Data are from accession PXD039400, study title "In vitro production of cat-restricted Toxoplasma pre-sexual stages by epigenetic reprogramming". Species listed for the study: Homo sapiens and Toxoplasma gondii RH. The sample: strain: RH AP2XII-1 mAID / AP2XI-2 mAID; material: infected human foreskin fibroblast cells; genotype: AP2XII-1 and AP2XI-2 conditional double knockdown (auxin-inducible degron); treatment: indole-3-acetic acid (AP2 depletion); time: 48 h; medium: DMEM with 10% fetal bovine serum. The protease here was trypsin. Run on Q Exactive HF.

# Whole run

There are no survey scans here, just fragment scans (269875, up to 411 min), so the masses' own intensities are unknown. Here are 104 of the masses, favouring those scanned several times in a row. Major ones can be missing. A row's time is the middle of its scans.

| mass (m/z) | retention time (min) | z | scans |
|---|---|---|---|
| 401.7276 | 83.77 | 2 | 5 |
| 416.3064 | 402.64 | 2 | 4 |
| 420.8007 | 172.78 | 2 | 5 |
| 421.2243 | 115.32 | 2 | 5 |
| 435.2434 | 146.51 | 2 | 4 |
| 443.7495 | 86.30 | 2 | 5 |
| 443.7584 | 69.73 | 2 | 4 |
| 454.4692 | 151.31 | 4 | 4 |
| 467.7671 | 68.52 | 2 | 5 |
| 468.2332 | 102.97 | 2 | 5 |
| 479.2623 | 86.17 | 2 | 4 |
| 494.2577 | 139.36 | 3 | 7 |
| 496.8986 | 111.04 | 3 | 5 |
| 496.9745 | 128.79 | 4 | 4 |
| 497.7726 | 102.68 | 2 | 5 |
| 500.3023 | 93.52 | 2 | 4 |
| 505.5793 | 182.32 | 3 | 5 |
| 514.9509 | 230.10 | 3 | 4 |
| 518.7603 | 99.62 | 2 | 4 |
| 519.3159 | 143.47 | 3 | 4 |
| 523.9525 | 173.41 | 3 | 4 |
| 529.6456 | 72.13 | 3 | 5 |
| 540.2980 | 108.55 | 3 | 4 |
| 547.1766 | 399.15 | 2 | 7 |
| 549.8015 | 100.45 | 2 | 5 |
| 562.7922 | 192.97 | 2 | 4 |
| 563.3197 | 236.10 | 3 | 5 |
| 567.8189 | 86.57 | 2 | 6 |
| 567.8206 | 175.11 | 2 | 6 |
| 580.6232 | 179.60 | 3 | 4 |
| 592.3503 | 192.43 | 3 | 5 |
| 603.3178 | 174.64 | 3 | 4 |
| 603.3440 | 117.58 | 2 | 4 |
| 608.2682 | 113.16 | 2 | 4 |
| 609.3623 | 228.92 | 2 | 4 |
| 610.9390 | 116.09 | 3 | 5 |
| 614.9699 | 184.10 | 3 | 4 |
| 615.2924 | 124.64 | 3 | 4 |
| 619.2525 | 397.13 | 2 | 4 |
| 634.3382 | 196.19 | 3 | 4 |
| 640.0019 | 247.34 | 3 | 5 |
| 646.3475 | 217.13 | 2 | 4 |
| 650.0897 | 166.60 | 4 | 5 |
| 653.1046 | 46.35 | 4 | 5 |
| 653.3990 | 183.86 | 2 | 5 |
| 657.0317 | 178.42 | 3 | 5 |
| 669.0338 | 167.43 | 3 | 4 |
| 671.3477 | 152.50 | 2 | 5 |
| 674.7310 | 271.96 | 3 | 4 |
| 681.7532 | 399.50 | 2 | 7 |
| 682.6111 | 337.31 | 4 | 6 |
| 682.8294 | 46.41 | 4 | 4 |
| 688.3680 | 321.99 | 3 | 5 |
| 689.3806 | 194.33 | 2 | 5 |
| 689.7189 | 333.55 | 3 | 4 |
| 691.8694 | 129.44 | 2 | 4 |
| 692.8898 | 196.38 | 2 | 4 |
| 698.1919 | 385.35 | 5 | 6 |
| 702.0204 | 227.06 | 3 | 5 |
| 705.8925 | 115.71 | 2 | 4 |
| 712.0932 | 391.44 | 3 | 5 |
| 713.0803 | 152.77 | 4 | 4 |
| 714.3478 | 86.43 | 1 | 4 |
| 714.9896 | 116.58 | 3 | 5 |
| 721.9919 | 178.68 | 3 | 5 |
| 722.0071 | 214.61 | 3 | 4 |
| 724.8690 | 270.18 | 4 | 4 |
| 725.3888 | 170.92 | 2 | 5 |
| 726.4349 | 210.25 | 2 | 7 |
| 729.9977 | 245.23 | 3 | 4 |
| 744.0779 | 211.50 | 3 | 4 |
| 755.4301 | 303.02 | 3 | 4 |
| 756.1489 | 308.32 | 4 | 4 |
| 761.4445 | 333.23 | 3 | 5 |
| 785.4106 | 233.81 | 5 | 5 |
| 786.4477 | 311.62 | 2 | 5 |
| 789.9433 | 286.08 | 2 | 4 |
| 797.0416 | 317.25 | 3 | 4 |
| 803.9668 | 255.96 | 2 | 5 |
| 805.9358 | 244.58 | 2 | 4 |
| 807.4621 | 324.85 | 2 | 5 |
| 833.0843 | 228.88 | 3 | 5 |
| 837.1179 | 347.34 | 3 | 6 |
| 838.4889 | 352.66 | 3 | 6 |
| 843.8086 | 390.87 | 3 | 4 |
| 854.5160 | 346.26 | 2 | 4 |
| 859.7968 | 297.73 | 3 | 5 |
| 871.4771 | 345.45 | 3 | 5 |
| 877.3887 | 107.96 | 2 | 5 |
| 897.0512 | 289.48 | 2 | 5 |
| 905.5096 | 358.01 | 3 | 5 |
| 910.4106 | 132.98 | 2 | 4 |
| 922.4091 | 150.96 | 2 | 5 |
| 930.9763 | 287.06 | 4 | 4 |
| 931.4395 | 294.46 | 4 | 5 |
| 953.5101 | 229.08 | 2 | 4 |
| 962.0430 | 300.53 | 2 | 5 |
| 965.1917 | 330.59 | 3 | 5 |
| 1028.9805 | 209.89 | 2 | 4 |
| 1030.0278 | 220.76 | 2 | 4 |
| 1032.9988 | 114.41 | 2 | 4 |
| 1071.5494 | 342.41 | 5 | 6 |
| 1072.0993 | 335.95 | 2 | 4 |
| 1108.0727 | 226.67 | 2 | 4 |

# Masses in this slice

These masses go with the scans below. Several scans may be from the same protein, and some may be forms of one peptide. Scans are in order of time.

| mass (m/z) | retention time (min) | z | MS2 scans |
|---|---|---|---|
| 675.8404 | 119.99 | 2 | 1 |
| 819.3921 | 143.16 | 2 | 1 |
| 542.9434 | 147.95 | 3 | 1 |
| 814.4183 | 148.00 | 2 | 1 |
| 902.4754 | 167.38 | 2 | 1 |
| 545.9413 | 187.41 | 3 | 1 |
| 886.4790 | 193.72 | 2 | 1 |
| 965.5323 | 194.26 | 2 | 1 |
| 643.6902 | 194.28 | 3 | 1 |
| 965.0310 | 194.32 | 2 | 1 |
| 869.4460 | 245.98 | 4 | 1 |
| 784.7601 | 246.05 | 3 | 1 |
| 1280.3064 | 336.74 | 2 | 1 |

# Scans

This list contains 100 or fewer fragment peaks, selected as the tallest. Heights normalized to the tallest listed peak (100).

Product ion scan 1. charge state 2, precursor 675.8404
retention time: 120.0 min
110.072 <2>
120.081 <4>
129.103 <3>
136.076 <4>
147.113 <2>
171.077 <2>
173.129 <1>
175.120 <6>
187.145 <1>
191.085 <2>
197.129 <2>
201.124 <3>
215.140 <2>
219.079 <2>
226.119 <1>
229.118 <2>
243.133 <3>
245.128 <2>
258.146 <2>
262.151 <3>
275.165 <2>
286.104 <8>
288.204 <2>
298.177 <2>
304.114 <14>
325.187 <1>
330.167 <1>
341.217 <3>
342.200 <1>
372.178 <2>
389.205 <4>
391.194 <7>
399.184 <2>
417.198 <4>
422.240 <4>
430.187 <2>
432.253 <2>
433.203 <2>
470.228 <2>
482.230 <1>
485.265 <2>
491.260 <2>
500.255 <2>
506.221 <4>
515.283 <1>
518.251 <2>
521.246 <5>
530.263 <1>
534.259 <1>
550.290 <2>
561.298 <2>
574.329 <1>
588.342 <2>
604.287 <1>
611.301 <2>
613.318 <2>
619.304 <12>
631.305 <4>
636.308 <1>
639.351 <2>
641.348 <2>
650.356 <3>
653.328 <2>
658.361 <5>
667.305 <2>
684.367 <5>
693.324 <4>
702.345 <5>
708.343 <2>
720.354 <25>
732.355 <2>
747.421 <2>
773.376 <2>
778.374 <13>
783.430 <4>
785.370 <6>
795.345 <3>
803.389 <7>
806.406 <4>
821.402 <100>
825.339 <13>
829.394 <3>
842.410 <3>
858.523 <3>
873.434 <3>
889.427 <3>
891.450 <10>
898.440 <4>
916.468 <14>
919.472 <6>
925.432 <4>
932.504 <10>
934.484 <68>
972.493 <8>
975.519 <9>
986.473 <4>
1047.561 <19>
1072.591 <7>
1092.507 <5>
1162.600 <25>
Putative peptide: STDLLTTLDESR, firm
Source protein: KOW motif domain-containing protein (TGVEG_233000, V5BL66, Toxoplasma gondii)
Identified fragments:
175.120  y1
262.151  y2
391.194  y3
506.221  y4
619.304  y5
720.354  y6
821.402  y7
934.484  y8
1047.561  y9
1162.600  y10
304.114  b3
417.198  b4
245.128  y2-NH3
702.345  y6-H2O
803.389  y7-H2O
916.468  y8-H2O
515.283  y9-H2O++
171.077  b2-H2O
286.104  b3-H2O
399.184  b4-H2O
613.318  b6-H2O
389.205  a4
187.145  internal-LT-CO
197.129  internal-LT-H2O
201.124  internal-DL-CO
215.140  internal-LT
229.118  internal-DL
330.167  internal-TDL
342.200  internal-DLL

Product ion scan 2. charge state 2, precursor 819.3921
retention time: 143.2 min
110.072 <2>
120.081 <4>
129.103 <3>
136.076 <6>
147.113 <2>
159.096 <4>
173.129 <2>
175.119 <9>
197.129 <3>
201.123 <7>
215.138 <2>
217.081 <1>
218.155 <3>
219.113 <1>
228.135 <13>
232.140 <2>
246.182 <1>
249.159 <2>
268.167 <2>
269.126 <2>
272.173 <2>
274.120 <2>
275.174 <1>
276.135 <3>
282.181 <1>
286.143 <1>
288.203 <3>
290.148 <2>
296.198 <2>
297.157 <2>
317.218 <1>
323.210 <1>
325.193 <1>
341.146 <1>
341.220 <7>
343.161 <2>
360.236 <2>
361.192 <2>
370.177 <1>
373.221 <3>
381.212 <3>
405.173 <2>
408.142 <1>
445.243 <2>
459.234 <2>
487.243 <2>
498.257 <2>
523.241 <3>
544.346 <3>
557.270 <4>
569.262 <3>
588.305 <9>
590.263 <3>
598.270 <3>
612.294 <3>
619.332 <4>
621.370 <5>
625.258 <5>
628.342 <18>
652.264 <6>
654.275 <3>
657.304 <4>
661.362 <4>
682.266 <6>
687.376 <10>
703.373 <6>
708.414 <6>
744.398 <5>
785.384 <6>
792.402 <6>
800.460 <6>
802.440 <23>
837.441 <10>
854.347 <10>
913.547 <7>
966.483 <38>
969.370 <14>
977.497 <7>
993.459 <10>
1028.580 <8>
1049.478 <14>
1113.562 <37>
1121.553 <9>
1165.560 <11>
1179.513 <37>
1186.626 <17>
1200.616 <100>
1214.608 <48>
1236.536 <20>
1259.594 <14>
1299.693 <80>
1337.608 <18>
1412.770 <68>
Putative peptide: FAGM(ox)TFEESGYLLR picked at isotope +1, firm
Source protein: KOW motif domain-containing protein (TGVEG_233000, V5BL66, Toxoplasma gondii)
Identified fragments:
175.119  y1
288.203  y2
621.370  y5
708.414  y6
837.441  y7
966.483  y8
1113.562  y9
1214.608  y10
219.113  b2
276.135  b3
120.081  Imm-F
136.076  Imm-Y

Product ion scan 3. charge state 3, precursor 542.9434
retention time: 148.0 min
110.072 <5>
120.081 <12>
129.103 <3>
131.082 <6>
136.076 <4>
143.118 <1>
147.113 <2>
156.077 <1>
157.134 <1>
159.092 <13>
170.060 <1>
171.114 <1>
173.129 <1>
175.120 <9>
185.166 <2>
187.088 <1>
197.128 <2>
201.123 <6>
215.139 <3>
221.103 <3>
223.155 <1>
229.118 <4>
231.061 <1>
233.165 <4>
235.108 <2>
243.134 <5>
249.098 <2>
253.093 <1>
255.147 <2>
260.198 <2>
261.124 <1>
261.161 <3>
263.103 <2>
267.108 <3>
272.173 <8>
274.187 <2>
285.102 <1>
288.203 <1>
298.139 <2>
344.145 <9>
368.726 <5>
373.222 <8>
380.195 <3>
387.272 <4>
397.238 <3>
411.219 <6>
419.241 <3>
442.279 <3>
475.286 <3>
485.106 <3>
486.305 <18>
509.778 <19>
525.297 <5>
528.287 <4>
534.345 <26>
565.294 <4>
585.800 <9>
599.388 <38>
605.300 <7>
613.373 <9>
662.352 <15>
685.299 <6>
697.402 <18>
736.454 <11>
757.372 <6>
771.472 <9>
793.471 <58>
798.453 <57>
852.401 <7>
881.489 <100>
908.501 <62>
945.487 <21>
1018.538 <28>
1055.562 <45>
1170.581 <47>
Putative peptide: IDDLDFDGHLLTPR, firm
Source protein: KOW motif domain-containing protein (TGVEG_233000, V5BL66, Toxoplasma gondii)
Identified fragments:
175.120  y1
272.173  y2
373.222  y3
486.305  y4
599.388  y5
736.454  y6
368.726  y6++
793.471  y7
397.238  y7++
908.501  y8
1055.562  y9
528.287  y9++
1170.581  y10
585.800  y10++
757.372  y13++
229.118  b2
344.145  b3
255.147  y2-NH3
201.123  a2
197.128  internal-LT-H2O
215.139  internal-LT
231.061  internal-DD
235.108  internal-DF-CO
263.103  internal-DF
110.072  Imm-H
120.081  Imm-F

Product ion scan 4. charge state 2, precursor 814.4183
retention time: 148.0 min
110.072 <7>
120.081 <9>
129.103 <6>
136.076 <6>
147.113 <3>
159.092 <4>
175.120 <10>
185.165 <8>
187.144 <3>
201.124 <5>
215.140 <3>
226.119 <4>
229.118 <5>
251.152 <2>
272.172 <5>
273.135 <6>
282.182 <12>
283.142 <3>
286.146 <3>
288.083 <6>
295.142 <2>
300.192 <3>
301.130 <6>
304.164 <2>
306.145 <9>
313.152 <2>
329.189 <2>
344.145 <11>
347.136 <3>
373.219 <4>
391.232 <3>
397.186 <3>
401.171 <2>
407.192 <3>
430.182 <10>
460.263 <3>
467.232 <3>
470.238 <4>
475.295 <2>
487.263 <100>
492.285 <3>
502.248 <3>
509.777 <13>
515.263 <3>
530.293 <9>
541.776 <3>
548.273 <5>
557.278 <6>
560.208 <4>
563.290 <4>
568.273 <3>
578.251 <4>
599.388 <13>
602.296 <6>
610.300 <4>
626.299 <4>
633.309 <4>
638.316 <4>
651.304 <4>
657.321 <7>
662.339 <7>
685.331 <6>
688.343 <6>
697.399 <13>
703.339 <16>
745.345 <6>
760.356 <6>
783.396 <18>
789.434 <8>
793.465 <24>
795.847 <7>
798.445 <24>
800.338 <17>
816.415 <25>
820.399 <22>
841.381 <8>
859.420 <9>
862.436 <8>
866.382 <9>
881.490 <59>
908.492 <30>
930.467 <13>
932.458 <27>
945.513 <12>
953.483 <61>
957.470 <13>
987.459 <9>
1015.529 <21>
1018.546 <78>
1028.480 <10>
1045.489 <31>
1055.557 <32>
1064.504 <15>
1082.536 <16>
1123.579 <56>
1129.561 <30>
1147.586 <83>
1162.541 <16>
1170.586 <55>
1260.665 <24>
Putative peptide: IDDLDFDGHLLTPR picked at isotope +1, firm
Source protein: KOW motif domain-containing protein (TGVEG_233000, V5BL66, Toxoplasma gondii)
Identified fragments:
175.120  y1
272.172  y2
373.219  y3
599.388  y5
793.465  y7
908.492  y8
1055.557  y9
1170.586  y10
229.118  b2
344.145  b3
201.124  a2
110.072  Imm-H
120.081  Imm-F

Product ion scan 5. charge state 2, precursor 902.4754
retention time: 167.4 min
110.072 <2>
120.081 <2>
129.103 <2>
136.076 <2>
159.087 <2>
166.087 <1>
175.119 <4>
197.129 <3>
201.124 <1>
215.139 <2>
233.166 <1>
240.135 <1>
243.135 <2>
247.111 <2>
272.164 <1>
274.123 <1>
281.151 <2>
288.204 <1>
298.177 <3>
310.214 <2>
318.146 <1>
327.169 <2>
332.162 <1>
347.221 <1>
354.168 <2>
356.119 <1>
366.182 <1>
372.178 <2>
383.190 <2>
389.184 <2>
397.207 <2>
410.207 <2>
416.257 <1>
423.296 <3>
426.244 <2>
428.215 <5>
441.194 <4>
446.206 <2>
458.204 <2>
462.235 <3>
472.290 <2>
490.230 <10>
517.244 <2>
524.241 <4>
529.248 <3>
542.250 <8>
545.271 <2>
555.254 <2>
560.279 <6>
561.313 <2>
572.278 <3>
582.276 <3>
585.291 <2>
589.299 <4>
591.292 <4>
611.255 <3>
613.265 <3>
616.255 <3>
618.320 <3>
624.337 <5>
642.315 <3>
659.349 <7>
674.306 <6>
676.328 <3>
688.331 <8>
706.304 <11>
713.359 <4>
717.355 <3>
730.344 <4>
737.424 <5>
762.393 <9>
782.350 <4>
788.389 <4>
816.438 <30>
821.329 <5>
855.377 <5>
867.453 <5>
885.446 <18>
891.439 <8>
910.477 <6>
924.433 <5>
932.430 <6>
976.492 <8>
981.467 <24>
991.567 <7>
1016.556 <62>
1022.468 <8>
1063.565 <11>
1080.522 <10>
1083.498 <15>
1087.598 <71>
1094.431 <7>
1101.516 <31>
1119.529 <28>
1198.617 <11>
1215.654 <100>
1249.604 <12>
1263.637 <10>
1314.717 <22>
Putative peptide: TGIW(diox)VQAISPTC(cam)AVIR, good
Source protein: KOW motif domain-containing protein (TGVEG_233000, V5BL66, Toxoplasma gondii)
Identified fragments:
175.119  y1
288.204  y2
816.438  y7
1016.556  y9
1087.598  y10
1215.654  y11
1314.717  y12
272.164  b3
490.230  b4
589.299  b5
717.355  b6
788.389  b7
885.446  y8-H2O
1198.617  y11-NH3
462.235  a4
201.124  internal-IS
298.177  internal-ISP
318.146  internal-W(diox)V
332.162  internal-IW(diox)
389.184  internal-GIW(diox)
446.206  internal-W(diox)VQ
517.244  internal-W(diox)VQA
529.248  internal-PTC(cam)AV

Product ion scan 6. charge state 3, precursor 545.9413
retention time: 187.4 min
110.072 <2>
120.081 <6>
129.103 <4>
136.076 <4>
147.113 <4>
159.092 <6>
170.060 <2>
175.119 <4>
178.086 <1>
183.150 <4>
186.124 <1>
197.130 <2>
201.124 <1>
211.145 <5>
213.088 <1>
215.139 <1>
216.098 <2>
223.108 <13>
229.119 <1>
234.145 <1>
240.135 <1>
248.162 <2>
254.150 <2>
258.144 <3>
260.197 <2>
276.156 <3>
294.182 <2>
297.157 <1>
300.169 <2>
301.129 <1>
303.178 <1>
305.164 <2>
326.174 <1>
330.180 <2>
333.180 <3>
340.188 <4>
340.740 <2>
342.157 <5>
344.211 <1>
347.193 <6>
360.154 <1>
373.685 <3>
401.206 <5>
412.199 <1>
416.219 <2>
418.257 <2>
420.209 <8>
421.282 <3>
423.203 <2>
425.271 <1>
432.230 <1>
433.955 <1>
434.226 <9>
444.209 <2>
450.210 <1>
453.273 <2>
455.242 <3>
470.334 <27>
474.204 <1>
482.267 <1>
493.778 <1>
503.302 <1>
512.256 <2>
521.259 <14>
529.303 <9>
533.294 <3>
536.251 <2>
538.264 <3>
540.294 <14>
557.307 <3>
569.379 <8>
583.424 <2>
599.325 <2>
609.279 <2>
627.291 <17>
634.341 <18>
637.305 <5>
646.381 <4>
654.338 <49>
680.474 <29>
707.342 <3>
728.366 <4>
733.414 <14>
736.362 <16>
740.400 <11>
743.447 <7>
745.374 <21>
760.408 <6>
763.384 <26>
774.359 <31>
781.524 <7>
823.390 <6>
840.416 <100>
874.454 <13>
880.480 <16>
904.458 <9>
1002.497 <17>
Putative peptide: GFHLGDFVELTSGEK, firm
Source protein: KOW motif domain-containing protein (TGVEG_233000, V5BL66, Toxoplasma gondii)
Identified fragments:
147.113  y1
276.156  y2
333.180  y3
420.209  y4
521.259  y5
634.341  y6
763.384  y7
342.157  b3
455.242  b4
512.256  b5
627.291  b6
774.359  b7
129.103  y1-H2O
258.144  y2-H2O
745.374  y7-H2O
373.685  y7-NH3++
609.279  b6-H2O
423.203  internal-HLGD
110.072  Imm-H
120.081  Imm-F

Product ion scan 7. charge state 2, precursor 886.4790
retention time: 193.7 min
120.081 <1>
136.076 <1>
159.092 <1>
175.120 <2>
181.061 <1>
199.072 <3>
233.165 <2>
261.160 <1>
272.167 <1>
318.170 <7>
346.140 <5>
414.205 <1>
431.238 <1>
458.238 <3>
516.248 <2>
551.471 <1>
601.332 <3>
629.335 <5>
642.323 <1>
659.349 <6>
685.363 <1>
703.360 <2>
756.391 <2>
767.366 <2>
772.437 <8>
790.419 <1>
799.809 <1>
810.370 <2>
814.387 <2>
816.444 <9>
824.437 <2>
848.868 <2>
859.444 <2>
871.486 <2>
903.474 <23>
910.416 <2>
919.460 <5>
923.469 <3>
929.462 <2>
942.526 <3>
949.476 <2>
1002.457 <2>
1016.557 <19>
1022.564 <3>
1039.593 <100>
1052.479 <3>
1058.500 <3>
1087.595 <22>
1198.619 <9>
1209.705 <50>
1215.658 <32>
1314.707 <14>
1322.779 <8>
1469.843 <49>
Compared with scan 5, this peptide measures about 31.99 Da lighter. The peaks in common include that scan's y1, y7, y9, y10, y11 and y12. Moved by the same mass: that scan's b4 to 458.238, b6 to 685.363, b7 to 756.391.
Putative peptide: TGIWVQAISPTC(cam)AVIR, good
Source protein: KOW motif domain-containing protein (TGVEG_233000, V5BL66, Toxoplasma gondii)
Identified fragments:
175.120  y1
816.444  y7
903.474  y8
1016.557  y9
1087.595  y10
1215.658  y11
1314.707  y12
458.238  b4
685.363  b6
756.391  b7
1198.619  y11-NH3
159.092  Imm-W

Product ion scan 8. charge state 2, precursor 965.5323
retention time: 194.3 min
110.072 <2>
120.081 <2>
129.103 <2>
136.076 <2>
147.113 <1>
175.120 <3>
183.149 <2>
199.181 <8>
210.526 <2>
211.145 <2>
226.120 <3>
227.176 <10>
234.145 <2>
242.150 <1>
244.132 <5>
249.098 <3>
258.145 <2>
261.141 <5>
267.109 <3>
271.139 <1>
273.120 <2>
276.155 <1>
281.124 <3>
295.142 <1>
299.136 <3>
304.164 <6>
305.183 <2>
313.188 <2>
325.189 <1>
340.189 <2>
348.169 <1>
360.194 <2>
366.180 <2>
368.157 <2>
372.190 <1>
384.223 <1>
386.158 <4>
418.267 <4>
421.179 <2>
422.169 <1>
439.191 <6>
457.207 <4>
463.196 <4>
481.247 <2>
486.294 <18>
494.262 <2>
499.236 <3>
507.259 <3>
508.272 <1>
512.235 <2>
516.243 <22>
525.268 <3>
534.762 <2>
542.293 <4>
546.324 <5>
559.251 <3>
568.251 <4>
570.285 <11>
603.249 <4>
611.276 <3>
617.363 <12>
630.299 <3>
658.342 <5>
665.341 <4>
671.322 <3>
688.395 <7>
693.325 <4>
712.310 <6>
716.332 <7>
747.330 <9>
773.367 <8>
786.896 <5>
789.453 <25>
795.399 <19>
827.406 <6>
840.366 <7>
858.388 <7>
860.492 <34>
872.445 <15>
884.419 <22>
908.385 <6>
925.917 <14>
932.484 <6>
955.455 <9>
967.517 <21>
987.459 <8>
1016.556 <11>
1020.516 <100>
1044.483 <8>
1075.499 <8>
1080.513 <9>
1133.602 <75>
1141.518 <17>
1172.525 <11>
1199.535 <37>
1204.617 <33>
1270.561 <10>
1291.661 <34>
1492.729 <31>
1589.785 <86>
Putative peptide: ILLPSNSALC(cam)ATAAQLASK picked at isotope +1, firm
Source protein: KOW motif domain-containing protein (TGVEG_233000, V5BL66, Toxoplasma gondii)
Identified fragments:
147.113  y1
234.145  y2
305.183  y3
418.267  y4
546.324  y5
617.363  y6
688.395  y7
789.453  y8
860.492  y9
1020.516  y10
1133.602  y11
1204.617  y12
1291.661  y13
1492.729  y15
1589.785  y16
795.399  y16++
227.176  b2
129.103  y1-H2O
786.896  y16-NH3++
199.181  a2
183.149  internal-LP-CO
211.145  internal-LP
242.150  internal-QL
271.139  internal-AAQ
273.120  internal-NSA
281.124  internal-PSN-H2O
299.136  internal-PSN
313.188  internal-AQL
372.190  internal-TAAQ
384.223  internal-AAQL
457.207  internal-PSNSA
570.285  internal-PSNSAL

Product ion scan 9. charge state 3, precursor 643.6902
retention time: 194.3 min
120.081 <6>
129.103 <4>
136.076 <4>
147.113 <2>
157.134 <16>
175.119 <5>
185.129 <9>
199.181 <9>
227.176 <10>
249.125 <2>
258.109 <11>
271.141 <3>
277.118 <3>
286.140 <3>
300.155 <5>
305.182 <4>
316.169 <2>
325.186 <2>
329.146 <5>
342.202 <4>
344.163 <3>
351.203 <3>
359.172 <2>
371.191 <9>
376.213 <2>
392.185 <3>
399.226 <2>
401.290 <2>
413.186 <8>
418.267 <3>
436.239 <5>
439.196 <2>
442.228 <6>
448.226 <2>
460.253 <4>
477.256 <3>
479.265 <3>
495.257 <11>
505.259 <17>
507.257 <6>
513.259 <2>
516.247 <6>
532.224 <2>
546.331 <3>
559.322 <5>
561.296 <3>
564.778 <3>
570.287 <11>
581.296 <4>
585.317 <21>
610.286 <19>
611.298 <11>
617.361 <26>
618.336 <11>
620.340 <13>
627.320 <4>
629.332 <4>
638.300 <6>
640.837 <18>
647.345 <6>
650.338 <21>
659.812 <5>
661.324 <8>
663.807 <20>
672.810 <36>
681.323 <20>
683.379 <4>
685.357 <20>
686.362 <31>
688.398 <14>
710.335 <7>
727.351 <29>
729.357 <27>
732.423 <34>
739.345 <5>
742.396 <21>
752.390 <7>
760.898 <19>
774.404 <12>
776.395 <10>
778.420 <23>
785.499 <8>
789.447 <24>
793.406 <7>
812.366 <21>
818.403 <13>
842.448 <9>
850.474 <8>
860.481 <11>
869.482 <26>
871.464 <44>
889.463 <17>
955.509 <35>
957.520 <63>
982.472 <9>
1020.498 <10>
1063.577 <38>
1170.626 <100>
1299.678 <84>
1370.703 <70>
Putative peptide: ILLPSNSALC(cam)ATAAQLASK, good
Source protein: KOW motif domain-containing protein (TGVEG_233000, V5BL66, Toxoplasma gondii)
Identified fragments:
147.113  y1
305.182  y3
418.267  y4
546.331  y5
617.361  y6
688.398  y7
789.447  y8
860.481  y9
227.176  b2
129.103  y1-H2O
199.181  a2

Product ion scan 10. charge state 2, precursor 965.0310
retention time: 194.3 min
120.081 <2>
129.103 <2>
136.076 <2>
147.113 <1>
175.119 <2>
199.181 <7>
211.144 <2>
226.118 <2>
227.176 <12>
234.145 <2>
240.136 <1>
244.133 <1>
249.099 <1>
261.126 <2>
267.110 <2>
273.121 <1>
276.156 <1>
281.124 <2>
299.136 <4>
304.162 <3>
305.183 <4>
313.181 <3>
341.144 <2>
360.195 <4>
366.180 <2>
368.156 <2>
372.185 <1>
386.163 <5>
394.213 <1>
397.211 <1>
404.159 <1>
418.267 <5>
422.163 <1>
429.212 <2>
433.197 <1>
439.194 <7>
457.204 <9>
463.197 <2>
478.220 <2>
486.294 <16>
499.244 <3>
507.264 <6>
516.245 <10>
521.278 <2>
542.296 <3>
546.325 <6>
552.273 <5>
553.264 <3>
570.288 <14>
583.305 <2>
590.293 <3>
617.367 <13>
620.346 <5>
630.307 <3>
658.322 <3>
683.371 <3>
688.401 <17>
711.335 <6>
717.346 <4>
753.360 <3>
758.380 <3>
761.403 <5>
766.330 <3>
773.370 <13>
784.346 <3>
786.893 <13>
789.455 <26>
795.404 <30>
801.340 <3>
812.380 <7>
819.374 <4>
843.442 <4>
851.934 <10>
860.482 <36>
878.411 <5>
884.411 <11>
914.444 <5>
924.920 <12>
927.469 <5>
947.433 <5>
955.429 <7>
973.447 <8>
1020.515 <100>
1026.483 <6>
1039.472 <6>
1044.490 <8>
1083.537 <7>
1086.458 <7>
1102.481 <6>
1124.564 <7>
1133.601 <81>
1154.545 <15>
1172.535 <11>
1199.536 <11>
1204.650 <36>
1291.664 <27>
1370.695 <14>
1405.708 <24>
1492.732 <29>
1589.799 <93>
Same neutral mass as scan 9, in a different charge state and at about the same time. Recurring here: that scan's y1, y3, y4, y5, y6, y7, y8 and y9.
Putative peptide: ILLPSNSALC(cam)ATAAQLASK, firm
Source protein: KOW motif domain-containing protein (TGVEG_233000, V5BL66, Toxoplasma gondii)
Identified fragments:
147.113  y1
234.145  y2
305.183  y3
418.267  y4
546.325  y5
617.367  y6
688.401  y7
789.455  y8
860.482  y9
1020.515  y10
1133.601  y11
1204.650  y12
1291.664  y13
1405.708  y14
1589.799  y16
795.404  y16++
227.176  b2
129.103  y1-H2O
786.893  y16-NH3++
199.181  a2
211.144  internal-LP
273.121  internal-NSA
281.124  internal-PSN-H2O
299.136  internal-PSN
404.159  internal-C(cam)ATA
457.204  internal-PSNSA
570.288  internal-PSNSAL

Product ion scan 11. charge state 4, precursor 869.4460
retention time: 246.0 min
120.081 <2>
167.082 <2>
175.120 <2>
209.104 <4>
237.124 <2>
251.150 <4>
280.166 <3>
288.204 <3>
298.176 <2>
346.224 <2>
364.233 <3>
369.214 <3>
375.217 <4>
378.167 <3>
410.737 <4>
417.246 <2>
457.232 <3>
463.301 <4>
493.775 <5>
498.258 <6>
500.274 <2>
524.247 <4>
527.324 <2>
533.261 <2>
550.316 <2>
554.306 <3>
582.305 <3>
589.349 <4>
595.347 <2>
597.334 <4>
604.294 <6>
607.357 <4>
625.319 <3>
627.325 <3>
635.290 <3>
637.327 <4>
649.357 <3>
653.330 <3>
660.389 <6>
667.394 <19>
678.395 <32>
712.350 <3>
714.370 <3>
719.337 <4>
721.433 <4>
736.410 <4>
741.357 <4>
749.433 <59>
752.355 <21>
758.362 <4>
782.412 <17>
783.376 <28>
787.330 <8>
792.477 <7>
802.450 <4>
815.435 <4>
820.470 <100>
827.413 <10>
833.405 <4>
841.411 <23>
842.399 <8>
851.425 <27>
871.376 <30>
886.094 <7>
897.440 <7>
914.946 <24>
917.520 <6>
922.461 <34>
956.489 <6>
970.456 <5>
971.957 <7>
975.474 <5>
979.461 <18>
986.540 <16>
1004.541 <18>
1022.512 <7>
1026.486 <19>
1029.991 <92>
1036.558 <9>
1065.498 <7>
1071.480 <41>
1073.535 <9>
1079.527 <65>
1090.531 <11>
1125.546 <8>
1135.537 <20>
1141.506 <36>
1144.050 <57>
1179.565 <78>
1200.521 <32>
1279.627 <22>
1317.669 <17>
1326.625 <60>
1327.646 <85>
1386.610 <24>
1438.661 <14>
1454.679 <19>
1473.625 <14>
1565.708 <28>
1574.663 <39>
Putative peptide: HLLVGSAAAPSLAEVTEFVQQGKDEDDLHEIR, firm
Source protein: KOW motif domain-containing protein (TGVEG_233000, V5BL66, Toxoplasma gondii)
Identified fragments:
175.120  y1
288.204  y2
417.246  y3
554.306  y4
667.394  y5
782.412  y6
897.440  y7
1026.486  y8
1141.506  y9
1326.625  y11
1454.679  y12
841.411  y14++
914.946  y15++
979.461  y16++
1029.991  y17++
1079.527  y18++
1144.050  y19++
1179.565  y20++
1279.627  y22++
251.150  b2
364.233  b3
463.301  b4
607.357  b6
678.395  b7
749.433  b8
375.217  b8++
820.470  b9
410.737  b9++
917.520  b10
1004.541  b11
719.337  y12-NH3++
1565.708  y13-NH3
783.376  y13-NH3++
970.456  y16-H2O++
1135.537  y19-NH3++
346.224  b3-H2O
589.349  b6-H2O
660.389  b7-H2O
802.450  b9-H2O
986.540  b11-H2O
493.775  b11-H2O++
550.316  b12-H2O++
721.433  a8
792.477  a9
280.166  internal-PSL-H2O
298.176  internal-PSL
369.214  internal-APSL
378.167  internal-TEF
498.258  internal-PSLAE
120.081  Imm-F

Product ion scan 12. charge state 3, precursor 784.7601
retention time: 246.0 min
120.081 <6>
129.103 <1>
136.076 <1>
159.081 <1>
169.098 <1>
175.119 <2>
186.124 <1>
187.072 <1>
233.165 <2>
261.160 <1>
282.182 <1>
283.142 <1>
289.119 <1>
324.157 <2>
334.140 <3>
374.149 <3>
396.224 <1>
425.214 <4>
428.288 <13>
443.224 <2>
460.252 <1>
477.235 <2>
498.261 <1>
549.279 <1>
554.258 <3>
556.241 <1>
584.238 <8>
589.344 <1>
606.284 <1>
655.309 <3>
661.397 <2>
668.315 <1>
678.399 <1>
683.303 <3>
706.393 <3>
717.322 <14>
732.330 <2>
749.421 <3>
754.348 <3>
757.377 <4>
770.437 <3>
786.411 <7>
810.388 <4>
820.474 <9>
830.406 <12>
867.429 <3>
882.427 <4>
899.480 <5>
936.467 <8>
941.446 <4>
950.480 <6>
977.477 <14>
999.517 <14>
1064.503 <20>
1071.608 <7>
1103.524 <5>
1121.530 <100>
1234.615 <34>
Compared with scan 11, this peptide measures about 1122.50 Da lighter. Recurring here: that scan's b7, b8 and b9.
Putative peptide: HLLVGSAAAPSLAEVTEFVQQGK, good
Source protein: KOW motif domain-containing protein (TGVEG_233000, V5BL66, Toxoplasma gondii)
Identified fragments:
460.252  y4
706.393  y6
936.467  y8
678.399  b7
749.421  b8
820.474  b9
129.103  y1-H2O
186.124  y2-H2O
443.224  y4-NH3
589.344  b6-H2O
120.081  Imm-F
Looks chimeric with: DAFLGSFLYEYSR, 2+, precursor 784.37. Ions: y1 175.119, b2 187.072, b3 334.140, y3 425.214, y4 554.258, y5 717.322, y6 830.406, y7 977.477, y8 1064.503, y9 1121.530, y10 1234.615

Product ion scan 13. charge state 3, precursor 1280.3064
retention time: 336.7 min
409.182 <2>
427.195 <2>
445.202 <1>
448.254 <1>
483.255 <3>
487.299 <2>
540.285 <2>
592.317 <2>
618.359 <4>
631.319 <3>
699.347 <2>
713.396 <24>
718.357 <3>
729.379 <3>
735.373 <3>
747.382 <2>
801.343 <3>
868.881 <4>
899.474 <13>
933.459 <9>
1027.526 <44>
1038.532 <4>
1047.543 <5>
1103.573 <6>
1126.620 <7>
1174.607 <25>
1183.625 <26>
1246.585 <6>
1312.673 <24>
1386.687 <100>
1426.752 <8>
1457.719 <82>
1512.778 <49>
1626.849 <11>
Putative peptide: QTATVFSPAAGLEFTC(cam)GLESLTVAPDAGLGEEGLSSVR picked at isotope +1, tentative
Source protein: KOW motif domain-containing protein (TGVEG_233000, V5BL66, Toxoplasma gondii), if the peptide is right
Identified fragments:
448.254  y4
618.359  y6
933.459  y9
1103.573  y11
1174.607  y12
1386.687  y14
1457.719  y15
729.379  y15++
735.373  b7
483.255  b5-H2O
631.319  b6-NH3

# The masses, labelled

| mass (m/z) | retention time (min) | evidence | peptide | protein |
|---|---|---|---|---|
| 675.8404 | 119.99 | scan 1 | STDLLTTLDESR | KOW motif domain-containing protein (V5BL66) |
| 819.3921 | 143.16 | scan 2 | FAGM(ox)TFEESGYLLR picked at isotope +1 | KOW motif domain-containing protein (V5BL66) |
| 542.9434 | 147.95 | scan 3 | IDDLDFDGHLLTPR | KOW motif domain-containing protein (V5BL66) |
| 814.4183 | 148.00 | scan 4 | IDDLDFDGHLLTPR picked at isotope +1 | KOW motif domain-containing protein (V5BL66) |
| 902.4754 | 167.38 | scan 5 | TGIW(diox)VQAISPTC(cam)AVIR | KOW motif domain-containing protein (V5BL66) |
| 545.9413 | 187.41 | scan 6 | GFHLGDFVELTSGEK | KOW motif domain-containing protein (V5BL66) |
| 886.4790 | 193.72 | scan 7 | TGIWVQAISPTC(cam)AVIR | KOW motif domain-containing protein (V5BL66) |
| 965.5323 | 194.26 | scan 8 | ILLPSNSALC(cam)ATAAQLASK picked at isotope +1 | KOW motif domain-containing protein (V5BL66) |
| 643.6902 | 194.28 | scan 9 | ILLPSNSALC(cam)ATAAQLASK | KOW motif domain-containing protein (V5BL66) |
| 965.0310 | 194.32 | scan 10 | ILLPSNSALC(cam)ATAAQLASK | KOW motif domain-containing protein (V5BL66) |
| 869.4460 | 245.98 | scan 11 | HLLVGSAAAPSLAEVTEFVQQGKDEDDLHEIR | KOW motif domain-containing protein (V5BL66) |
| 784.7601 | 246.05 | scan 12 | HLLVGSAAAPSLAEVTEFVQQGK | KOW motif domain-containing protein (V5BL66) |
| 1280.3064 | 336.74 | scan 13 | QTATVFSPAAGLEFTC(cam)GLESLTVAPDAGLGEEGLSSVR picked at isotope +1 (uncertain) | KOW motif domain-containing protein (V5BL66), if the peptide is right |

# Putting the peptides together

- Scans 1, 2, 3, 4, 5, 6, 7, 8, 9, 10, 11 and 12: 8 peptides of KOW motif domain-containing protein (TGVEG_233000, V5BL66, Toxoplasma gondii). These scans cover residues 427-440, 446-477, 616-630, 645-663, 665-676, 1008-1021 and 1129-1144 of its 1169 residues. Scan 13 may belong here too.